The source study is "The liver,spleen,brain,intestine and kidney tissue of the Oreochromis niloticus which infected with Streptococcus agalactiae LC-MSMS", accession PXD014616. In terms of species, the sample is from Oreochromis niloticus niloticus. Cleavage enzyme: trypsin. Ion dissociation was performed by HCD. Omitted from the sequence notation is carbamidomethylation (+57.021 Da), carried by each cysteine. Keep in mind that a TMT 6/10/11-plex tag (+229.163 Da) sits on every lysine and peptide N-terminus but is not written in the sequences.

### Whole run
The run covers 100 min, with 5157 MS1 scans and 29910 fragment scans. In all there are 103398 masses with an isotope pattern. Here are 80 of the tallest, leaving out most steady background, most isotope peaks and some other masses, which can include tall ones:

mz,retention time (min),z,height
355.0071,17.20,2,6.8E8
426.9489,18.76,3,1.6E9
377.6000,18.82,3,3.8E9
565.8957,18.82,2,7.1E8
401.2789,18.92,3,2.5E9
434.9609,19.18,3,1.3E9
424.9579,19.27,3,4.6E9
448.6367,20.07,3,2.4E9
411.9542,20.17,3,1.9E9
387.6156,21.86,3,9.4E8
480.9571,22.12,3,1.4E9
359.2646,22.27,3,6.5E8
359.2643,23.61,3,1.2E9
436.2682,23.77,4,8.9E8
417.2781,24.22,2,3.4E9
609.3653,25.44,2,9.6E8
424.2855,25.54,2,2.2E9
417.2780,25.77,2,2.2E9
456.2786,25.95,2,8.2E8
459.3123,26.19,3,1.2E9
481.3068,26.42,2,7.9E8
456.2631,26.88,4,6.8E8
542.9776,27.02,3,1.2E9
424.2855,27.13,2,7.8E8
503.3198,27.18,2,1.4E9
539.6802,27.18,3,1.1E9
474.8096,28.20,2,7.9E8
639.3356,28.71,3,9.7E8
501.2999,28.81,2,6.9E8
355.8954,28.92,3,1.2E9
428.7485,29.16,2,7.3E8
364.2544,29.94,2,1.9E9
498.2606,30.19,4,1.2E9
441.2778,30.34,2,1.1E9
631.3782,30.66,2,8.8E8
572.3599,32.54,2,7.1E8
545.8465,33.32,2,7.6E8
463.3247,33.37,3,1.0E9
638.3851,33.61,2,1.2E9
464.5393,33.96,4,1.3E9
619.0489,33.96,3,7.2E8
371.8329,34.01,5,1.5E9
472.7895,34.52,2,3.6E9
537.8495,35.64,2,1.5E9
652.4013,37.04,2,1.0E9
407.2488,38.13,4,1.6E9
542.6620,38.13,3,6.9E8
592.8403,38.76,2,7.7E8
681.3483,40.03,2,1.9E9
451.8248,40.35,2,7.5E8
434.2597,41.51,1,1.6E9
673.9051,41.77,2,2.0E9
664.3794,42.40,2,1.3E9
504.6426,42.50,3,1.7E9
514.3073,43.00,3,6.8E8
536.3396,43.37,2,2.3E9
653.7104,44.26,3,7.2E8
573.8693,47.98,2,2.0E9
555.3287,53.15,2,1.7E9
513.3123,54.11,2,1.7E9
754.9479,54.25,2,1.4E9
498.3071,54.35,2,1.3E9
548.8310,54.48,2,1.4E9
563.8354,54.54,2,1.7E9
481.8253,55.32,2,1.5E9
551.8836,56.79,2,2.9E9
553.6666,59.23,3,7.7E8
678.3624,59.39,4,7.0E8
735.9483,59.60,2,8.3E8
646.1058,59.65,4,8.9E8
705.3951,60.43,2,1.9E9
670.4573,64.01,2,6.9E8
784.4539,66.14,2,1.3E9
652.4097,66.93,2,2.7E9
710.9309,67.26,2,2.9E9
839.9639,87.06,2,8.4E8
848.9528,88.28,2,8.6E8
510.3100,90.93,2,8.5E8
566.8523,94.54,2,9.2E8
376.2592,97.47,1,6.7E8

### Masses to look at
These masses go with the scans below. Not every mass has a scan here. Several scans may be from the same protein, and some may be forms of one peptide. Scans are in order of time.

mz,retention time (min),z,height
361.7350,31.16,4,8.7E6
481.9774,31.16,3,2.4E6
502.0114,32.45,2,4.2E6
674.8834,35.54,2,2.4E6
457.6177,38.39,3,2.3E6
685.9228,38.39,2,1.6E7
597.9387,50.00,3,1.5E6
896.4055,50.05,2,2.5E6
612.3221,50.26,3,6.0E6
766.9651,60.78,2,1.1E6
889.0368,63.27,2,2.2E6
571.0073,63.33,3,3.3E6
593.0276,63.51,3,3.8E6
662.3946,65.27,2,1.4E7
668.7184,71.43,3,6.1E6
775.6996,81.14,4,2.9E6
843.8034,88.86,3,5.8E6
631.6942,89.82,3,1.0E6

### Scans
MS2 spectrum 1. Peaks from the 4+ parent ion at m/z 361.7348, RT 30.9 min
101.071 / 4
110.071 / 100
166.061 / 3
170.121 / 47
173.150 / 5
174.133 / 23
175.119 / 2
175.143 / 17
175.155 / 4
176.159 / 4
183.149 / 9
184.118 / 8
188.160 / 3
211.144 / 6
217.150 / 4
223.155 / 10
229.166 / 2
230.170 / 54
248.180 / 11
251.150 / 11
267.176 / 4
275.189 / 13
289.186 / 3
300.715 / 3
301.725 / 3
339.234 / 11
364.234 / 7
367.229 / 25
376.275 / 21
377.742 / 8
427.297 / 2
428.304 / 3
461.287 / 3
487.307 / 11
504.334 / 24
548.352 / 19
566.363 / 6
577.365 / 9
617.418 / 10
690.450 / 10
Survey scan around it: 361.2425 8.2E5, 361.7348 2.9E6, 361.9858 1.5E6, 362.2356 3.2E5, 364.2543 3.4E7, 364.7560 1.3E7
What each peak is:
y1+	376.275
y2+	504.334
y3+	617.418
y4++	377.742
b1+	367.229
b1++	184.118
b3+	577.365
b3++	289.186
b4+	690.450
y2-NH3+	487.307
a1+	339.234
internal PL-CO	183.149
internal PL	211.144
internal LH-CO	223.155
internal LH	251.150
internal LLH	364.234
internal PLLH	461.287
immonium Q	101.071
immonium H	110.071
tag ion	230.170
Proposed peptides:
- HPLLHIQK | 99%
From: Endoplasmic reticulum protein 44 (ERP44, A0A669CP63)

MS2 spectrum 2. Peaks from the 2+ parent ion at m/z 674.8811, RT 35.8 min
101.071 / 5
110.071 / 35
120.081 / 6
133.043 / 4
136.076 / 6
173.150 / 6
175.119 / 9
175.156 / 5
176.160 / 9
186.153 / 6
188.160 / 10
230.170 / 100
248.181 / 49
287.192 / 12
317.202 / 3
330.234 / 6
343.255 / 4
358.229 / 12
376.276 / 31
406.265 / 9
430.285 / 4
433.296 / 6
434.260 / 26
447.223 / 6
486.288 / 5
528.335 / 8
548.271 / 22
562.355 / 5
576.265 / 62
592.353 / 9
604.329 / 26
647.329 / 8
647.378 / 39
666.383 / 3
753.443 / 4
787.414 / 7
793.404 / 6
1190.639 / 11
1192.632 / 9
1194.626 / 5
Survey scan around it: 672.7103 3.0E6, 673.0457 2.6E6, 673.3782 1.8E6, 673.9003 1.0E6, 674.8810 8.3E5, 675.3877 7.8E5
What each peak is:
y1+	376.276
y2+	562.355
b1+	358.229
b2+	486.288
b5+	787.414
a1+	330.234
immonium Q	101.071
tag ion	230.170
Proposed peptides:
- QQTAEWK | 65%
- another sequence or form | 35%
From: Cytochrome c oxidase subunit 4 (COX4I2, A0A669DS93), if the peptide is right

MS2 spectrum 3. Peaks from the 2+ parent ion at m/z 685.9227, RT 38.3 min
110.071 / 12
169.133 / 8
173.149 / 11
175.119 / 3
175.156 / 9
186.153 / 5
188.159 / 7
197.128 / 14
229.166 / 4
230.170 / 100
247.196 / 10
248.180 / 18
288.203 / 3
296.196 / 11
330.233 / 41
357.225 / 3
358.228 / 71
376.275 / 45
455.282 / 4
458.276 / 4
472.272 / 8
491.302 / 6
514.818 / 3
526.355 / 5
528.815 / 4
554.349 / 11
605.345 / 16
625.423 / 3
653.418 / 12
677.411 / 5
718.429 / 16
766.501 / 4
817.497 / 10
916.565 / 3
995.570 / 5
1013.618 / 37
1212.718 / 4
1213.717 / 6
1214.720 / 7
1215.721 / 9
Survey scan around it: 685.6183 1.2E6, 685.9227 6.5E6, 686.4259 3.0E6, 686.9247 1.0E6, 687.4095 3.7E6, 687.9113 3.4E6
What each peak is:
y1+	376.275
y2+	491.302
y3+	605.345
y4+	718.429
y5+	817.497
y6+	916.565
y7+	1013.618
b1+	358.228
b2+	455.282
b3+	554.349
b4+	653.418
b5+	766.501
b7+	995.570
a1+	330.233
a3+	526.355
a4+	625.423
parent-NH3++	677.411
internal PV-CO	169.133
internal PV	197.128
internal PVV	296.196
tag ion	230.170
Proposed peptides:
- QPVVINDK | 99%
From: Haptoglobin (hp, A0A669F994)

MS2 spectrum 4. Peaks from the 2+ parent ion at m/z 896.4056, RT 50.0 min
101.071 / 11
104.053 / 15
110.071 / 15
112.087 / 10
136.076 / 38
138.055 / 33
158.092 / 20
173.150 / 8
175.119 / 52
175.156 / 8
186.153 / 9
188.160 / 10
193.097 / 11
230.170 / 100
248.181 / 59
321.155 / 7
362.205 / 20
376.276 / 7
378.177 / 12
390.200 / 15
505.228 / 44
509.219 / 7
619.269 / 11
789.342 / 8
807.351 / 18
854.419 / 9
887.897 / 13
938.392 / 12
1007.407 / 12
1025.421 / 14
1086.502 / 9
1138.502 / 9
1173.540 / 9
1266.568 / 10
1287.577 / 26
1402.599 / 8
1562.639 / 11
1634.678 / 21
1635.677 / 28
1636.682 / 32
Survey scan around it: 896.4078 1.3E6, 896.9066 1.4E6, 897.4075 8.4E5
What each peak is:
y1+	175.119
y7+	854.419
y9+	1086.502
y10+	1173.540
y11+	1287.577
y12+	1402.599
b1+	390.200
b2+	505.228
b3+	619.269
b5+	807.351
b6+	938.392
b7+	1025.421
b8+	1138.502
b9+	1266.568
y1-NH3+	158.092
y2-NH3+	321.155
y3-NH3+	378.177
y4-NH3+	509.219
b5-H2O+	789.342
b7-H2O+	1007.407
a1+	362.205
parent-NH3++	887.897
immonium Q	101.071
immonium M	104.053
immonium R-NH3	112.087
immonium Y	136.076
tag ion	230.170
Proposed peptides:
- CDNSTMSLQMGYR | 99%
From: Calponin (cnn2, I3JWE5)

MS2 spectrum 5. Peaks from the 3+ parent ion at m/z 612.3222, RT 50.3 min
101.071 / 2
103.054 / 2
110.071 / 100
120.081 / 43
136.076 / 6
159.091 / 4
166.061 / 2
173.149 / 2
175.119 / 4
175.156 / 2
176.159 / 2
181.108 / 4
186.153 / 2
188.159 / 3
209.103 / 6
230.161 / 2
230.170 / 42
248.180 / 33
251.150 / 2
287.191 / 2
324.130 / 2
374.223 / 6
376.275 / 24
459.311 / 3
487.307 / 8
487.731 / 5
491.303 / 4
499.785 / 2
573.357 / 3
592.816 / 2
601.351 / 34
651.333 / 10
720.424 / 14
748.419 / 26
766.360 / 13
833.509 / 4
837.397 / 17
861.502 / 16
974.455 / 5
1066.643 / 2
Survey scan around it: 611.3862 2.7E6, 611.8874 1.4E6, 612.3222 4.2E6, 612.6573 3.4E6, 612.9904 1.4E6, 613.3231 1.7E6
What each peak is:
y1+	376.275
y2+	491.303
y3+	651.333
y4+	766.360
y5+	837.397
y6+	974.455
y6++	487.731
b1+	287.191
b2+	374.223
b3+	487.307
b4+	601.351
b5+	748.419
b6+	861.502
b7++	499.785
b9++	592.816
a3+	459.311
a4+	573.357
a5+	720.424
a6+	833.509
internal HA-CO	181.108
internal HA	209.103
internal LH	251.150
internal HAD	324.130
immonium H	110.071
immonium F	120.081
tag ion	230.170
Proposed peptides:
- GSINFLHADCDK | 99%
From: Endoplasmic reticulum protein 44 (ERP44, A0A669CP63)

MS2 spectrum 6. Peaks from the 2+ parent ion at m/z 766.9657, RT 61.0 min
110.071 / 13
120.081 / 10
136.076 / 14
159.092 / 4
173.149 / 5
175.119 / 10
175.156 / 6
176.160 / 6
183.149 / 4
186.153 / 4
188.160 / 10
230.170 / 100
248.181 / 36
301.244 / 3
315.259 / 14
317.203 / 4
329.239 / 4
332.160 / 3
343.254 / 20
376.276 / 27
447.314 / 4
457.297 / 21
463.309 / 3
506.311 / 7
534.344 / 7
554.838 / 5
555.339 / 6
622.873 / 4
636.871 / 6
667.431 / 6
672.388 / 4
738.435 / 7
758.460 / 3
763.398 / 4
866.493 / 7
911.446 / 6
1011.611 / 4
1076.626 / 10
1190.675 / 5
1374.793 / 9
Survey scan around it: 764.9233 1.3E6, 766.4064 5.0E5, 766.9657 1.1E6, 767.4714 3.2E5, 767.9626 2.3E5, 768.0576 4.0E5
What each peak is:
y1+	376.276
y2+	447.314
y3+	534.344
y5+	738.435
y6+	866.493
y8+	1076.626
y9+	1190.675
b1+	343.254
b2+	457.297
b4+	667.431
a1+	315.259
immonium F	120.081
tag ion	230.170
Proposed peptides:
- INPIQGFSAK | 99%
From: Cytochrome c oxidase subunit 4 (COX4I2, A0A669DS93)

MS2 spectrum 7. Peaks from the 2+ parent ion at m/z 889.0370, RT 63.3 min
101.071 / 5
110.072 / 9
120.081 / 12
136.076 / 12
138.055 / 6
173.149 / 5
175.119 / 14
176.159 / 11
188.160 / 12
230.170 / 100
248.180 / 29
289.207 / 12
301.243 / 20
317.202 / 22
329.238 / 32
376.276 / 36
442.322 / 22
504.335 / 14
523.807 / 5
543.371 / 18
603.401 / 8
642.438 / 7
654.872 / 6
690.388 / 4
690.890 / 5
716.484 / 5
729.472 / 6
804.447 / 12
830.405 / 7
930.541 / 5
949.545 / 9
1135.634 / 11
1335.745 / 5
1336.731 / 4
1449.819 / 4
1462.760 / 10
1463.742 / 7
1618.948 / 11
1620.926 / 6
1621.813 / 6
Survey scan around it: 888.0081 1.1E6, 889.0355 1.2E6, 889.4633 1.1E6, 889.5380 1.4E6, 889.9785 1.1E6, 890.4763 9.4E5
What each peak is:
y1+	376.276
y2+	504.335
y3+	603.401
y4+	716.484
y9+	1135.634
y11+	1335.745
b1+	329.238
b2+	442.322
b3+	543.371
b4+	642.438
b5+	729.472
b8+	930.541
a1+	301.243
immonium Q	101.071
tag ion	230.170
Proposed peptides:
- VITVSSGGMLVQK | 99%
From: Dehydrogenase/reductase 12-like a (dhrs12la, I3KBE8)

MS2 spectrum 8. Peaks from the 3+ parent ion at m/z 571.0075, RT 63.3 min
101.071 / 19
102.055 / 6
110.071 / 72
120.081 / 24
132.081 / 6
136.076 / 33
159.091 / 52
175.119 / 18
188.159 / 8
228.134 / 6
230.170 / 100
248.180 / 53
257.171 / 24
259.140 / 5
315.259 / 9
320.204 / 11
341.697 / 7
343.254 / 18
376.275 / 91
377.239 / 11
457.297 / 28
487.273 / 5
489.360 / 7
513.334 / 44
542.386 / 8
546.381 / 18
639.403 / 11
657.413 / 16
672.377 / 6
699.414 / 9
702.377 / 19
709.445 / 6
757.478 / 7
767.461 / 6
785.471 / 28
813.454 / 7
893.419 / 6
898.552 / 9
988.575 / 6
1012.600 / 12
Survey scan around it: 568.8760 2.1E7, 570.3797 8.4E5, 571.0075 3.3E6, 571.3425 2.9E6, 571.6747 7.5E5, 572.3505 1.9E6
What each peak is:
y1+	376.275
y2+	513.334
y2++	257.171
y3+	699.414
y4+	813.454
b1+	343.254
b2+	457.297
b4+	657.413
b5+	785.471
b6+	898.552
b7+	1012.600
y3-NH3++	341.697
b4-H2O+	639.403
b5-H2O+	767.461
a1+	315.259
a3+	542.386
a5+	757.478
internal NL	228.134
immonium Q	101.071
immonium H	110.071
immonium W	159.091
tag ion	230.170
Proposed peptides:
- INLSQLNWHK | 99%
From: a variant or close relative of Calponin (cnn2, I3JWE5)

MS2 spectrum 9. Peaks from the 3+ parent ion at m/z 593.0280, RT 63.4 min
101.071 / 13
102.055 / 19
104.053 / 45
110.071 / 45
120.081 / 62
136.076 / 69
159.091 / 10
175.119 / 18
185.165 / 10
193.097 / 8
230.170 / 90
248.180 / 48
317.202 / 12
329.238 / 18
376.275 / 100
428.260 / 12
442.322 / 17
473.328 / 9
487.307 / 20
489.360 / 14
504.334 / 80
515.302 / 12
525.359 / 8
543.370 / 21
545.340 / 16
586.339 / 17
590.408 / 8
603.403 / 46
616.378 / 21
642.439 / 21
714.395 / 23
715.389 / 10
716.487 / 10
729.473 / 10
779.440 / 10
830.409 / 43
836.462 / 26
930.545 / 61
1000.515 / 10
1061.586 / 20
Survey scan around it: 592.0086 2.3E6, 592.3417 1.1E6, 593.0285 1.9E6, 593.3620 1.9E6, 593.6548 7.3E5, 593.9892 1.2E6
The same neutral mass as scan 7, at another charge and at about the same time. The peaks in common include that scan's b3+, b4+, b5+, b8+, y1+, y2+, y3+ and y4+.
What each peak is:
y1+	376.275
y2+	504.334
y3+	603.403
y4+	716.487
b1+	329.238
b2+	442.322
b3+	543.370
b4+	642.439
b5+	729.473
b8+	930.545
b9+	1061.586
y2-NH3+	487.307
b3-H2O+	525.359
immonium Q	101.071
immonium M	104.053
tag ion	230.170
Proposed peptides:
- VITVSSGGMLVQK | 99%
From: Dehydrogenase/reductase 12-like a (dhrs12la, I3KBE8)

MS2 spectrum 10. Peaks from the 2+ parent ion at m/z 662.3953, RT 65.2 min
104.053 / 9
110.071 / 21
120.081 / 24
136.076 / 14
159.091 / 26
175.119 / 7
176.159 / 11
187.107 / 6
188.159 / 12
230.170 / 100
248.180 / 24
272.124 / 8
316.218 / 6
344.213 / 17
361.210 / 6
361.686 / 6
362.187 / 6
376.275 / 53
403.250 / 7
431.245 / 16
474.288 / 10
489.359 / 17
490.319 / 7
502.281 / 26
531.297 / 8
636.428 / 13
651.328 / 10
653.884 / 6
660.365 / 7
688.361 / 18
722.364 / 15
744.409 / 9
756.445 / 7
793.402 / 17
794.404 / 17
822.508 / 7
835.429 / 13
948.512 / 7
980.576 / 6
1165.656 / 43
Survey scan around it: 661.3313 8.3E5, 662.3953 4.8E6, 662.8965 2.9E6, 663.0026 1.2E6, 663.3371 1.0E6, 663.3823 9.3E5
What each peak is:
y1+	376.275
y2+	489.359
y3+	636.428
y4+	822.508
y6+	980.576
b1+	344.213
b2+	431.245
b3+	502.281
b4+	688.361
b5+	835.429
b6+	948.512
a1+	316.218
a2+	403.250
a3+	474.288
a4+	660.365
parent-NH3++	653.884
immonium F	120.081
immonium W	159.091
tag ion	230.170
Proposed peptides:
- NSAWFLK | 99%
From: Dehydrogenase/reductase 12-like a (dhrs12la, I3KBE8)

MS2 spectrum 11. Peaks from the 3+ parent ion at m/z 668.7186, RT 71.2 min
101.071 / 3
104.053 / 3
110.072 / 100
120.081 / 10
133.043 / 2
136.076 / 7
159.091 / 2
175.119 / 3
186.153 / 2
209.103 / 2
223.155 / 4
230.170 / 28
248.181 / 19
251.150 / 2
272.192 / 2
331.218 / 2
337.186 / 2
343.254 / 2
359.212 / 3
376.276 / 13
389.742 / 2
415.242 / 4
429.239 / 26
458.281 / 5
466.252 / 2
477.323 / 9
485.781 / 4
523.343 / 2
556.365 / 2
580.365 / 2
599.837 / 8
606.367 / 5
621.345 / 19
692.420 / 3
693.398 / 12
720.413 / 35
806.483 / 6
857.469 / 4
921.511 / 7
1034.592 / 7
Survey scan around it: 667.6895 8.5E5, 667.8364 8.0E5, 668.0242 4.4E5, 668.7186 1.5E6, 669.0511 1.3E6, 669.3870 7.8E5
What each peak is:
y1+	376.276
y2+	477.323
y3+	606.367
y4+	693.398
y5+	806.483
y6+	921.511
y7+	1034.592
b1+	359.212
b2+	458.281
b3+	621.345
b4+	720.413
b5+	857.469
b5++	429.239
b6++	485.781
b8++	599.837
a1+	331.218
a4+	692.420
internal HI-CO	223.155
internal HI	251.150
immonium H	110.072
immonium Y	136.076
tag ion	230.170
Proposed peptides:
- EVYVHILDLSETK | 99%
From: Dehydrogenase/reductase 12-like a (dhrs12la, I3KBE8)

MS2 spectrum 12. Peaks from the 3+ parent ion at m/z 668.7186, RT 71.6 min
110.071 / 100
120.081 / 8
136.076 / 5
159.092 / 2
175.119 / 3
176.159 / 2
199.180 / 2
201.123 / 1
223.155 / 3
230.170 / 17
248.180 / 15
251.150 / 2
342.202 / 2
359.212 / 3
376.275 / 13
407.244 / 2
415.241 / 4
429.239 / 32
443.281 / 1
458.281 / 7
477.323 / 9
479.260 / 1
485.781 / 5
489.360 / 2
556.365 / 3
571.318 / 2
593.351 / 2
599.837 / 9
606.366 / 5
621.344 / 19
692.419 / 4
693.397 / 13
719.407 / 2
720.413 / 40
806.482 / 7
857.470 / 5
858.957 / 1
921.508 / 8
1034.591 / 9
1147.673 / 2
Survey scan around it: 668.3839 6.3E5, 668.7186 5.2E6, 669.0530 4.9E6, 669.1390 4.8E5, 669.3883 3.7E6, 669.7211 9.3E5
The same precursor as scan 11 and at about the same time. Shared peaks include that scan's b8++, y1+, y2+, y3+, y4+, y5+, y6+ and y7+.
What each peak is:
y1+	376.275
y2+	477.323
y3+	606.366
y4+	693.397
y5+	806.482
y6+	921.508
y7+	1034.591
y8+	1147.673
b1+	359.212
b2+	458.281
b3+	621.344
b4+	720.413
b5+	857.470
b5++	429.239
b6++	485.781
b8++	599.837
a3+	593.351
a4+	692.419
internal LS	201.123
internal HI-CO	223.155
internal HI	251.150
internal ILD	342.202
internal HILD	479.260
immonium H	110.071
immonium Y	136.076
tag ion	230.170
Proposed peptides:
- EVYVHILDLSETK | 99%
From: Dehydrogenase/reductase 12-like a (dhrs12la, I3KBE8)

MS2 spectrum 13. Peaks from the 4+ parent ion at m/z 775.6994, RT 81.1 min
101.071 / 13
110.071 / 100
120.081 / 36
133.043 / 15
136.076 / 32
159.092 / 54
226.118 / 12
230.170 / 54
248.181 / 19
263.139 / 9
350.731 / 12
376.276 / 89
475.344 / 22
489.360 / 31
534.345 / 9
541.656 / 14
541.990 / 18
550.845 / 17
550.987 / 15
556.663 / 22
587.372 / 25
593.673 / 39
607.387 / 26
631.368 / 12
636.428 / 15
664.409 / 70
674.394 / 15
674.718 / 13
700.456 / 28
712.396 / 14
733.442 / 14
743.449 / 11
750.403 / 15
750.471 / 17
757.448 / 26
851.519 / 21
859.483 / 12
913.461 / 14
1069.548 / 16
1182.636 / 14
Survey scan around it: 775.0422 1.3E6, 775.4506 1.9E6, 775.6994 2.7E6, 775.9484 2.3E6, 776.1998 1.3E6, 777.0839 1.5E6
What each peak is:
y1+	376.276
y2+	489.360
y3+	636.428
y4+	750.471
y5+	851.519
b6++	550.845
b7++	607.387
b8++	664.409
b9++	757.448
b10+++	550.987
b11+++	593.673
b12+++	631.368
b14+++	712.396
y4-NH3+	733.442
immonium Q	101.071
immonium H	110.071
immonium F	120.081
immonium W	159.092
tag ion	230.170
Proposed peptides:
- KINQSALNWHQLENLTNFIK via the M+1 peak | 95%
From: Calponin (cnn2, I3JWE5)

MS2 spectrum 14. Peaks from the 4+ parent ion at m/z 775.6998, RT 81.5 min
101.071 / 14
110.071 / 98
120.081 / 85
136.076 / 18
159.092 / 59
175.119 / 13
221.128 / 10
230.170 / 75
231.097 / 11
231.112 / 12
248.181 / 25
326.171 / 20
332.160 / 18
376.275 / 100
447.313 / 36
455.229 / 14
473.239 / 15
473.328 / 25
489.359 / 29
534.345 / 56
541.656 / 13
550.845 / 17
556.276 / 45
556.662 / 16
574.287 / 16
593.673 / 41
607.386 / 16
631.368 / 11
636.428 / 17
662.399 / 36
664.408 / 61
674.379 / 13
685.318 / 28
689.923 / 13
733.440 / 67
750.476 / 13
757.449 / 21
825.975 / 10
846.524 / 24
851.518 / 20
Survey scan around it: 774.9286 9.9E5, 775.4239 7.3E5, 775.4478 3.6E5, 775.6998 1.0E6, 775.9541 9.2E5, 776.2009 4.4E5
What each peak is:
y1+	376.275
y2+	489.359
y3+	636.428
y4+	750.476
y5+	851.518
b6++	550.845
b7++	607.386
b8++	664.408
b9++	757.449
b10++	825.975
b11+++	593.673
b12+++	631.368
b13+++	674.379
y4-NH3+	733.440
immonium Q	101.071
immonium H	110.071
immonium F	120.081
immonium W	159.092
tag ion	230.170
Proposed peptides:
- KINQSALNWHQLENLTNFIK via the M+1 peak | 95%
From: Calponin (cnn2, I3JWE5)

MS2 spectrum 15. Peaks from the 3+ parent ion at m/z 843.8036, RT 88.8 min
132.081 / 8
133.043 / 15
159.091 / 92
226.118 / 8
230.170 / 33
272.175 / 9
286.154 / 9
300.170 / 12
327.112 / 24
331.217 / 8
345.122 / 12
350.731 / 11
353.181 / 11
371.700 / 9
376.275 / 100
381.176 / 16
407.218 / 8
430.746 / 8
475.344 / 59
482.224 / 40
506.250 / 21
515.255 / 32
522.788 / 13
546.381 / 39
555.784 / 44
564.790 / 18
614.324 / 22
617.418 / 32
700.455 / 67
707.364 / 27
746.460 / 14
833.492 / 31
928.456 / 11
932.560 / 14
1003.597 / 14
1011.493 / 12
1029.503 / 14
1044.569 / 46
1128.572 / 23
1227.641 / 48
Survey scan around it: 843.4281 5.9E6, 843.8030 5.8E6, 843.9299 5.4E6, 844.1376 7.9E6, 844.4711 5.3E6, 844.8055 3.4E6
What each peak is:
y1+	376.275
y2+	475.344
y3+	546.381
y4+	617.418
y5+	746.460
y6+	833.492
y7+	932.560
y8+	1003.597
b1+	331.217
b7+	928.456
b8+	1029.503
b9+	1128.572
b10+	1227.641
b8-H2O+	1011.493
internal WL-CO	272.175
internal VW	286.154
internal WL	300.170
immonium W	159.091
tag ion	230.170
Proposed peptides:
- TPEQGADTVVWLAVSEAAVK | 99%
From: Dehydrogenase/reductase 12-like a (dhrs12la, I3KBE8)

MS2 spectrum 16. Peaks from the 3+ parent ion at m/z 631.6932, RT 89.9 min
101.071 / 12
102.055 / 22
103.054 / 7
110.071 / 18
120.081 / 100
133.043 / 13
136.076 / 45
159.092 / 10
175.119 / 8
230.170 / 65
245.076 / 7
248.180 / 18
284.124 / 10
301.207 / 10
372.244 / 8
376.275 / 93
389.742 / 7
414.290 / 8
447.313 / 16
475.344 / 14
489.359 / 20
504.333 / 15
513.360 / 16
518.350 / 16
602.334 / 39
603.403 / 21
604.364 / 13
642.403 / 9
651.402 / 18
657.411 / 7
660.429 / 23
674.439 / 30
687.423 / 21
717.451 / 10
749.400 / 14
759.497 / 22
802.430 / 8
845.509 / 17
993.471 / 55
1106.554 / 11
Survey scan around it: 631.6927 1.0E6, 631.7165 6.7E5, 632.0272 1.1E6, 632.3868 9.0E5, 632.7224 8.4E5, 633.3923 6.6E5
What each peak is:
y1+	376.275
y2+	489.359
y3+	603.403
y4+	674.439
b1+	301.207
b2+	372.244
b4+	602.334
b5+	749.400
b7+	993.471
b8+	1106.554
y4-NH3+	657.411
internal ED	245.076
immonium E	102.055
immonium F	120.081
tag ion	230.170
Proposed peptides:
- AATEFEDLIANLK | 99%
From: 5'-3' exoribonuclease 1 (XRN1, A0A669BQH5)
Probably co-isolated: FNLLQYVVPDVK/3 at m/z 631.71, with y2+ 475.344, b3+ 604.364, y4+ 687.423, b4+ 717.451, b5+ 845.509

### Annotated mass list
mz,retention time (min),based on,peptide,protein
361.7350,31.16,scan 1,HPLLHIQK,ERP44
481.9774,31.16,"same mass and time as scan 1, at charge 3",HPLLHIQK,ERP44
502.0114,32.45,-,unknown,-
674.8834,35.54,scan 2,QQTAEWK (uncertain),"COX4I2, if the peptide is right"
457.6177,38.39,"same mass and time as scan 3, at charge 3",QPVVINDK,Haptoglobin (A0A669F994)
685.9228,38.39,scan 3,QPVVINDK,Haptoglobin (A0A669F994)
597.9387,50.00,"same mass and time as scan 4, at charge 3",CDNSTMSLQMGYR,cnn2
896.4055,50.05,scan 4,CDNSTMSLQMGYR,cnn2
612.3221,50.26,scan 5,GSINFLHADCDK,ERP44
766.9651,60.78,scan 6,INPIQGFSAK,COX4I2
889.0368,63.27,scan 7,VITVSSGGMLVQK,dhrs12la
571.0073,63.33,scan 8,INLSQLNWHK,a variant or close relative of cnn2
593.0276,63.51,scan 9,VITVSSGGMLVQK,dhrs12la
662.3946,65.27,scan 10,NSAWFLK,dhrs12la
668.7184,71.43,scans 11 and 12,EVYVHILDLSETK,dhrs12la
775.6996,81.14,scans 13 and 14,KINQSALNWHQLENLTNFIK via the M+1 peak,cnn2
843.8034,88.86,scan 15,TPEQGADTVVWLAVSEAAVK,dhrs12la
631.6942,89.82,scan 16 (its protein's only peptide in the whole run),AATEFEDLIANLK,XRN1 (rests on one peptide)

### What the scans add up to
- Scans 1 and 5: 2 peptides of Endoplasmic reticulum protein 44 (ERP44, A0A669CP63). These scans cover residues 272-283 and 286-293 of its 421 residues.
- Scans 4, 8, 13 and 14: 3 peptides of Calponin (cnn2, I3JWE5) or of its close relatives.
- Scans 7, 9, 10, 11, 12 and 15: 4 peptides of Dehydrogenase/reductase 12-like a (dhrs12la, I3KBE8). These scans cover residues 36-42, 122-134, 201-213 and 285-304 of its 350 residues.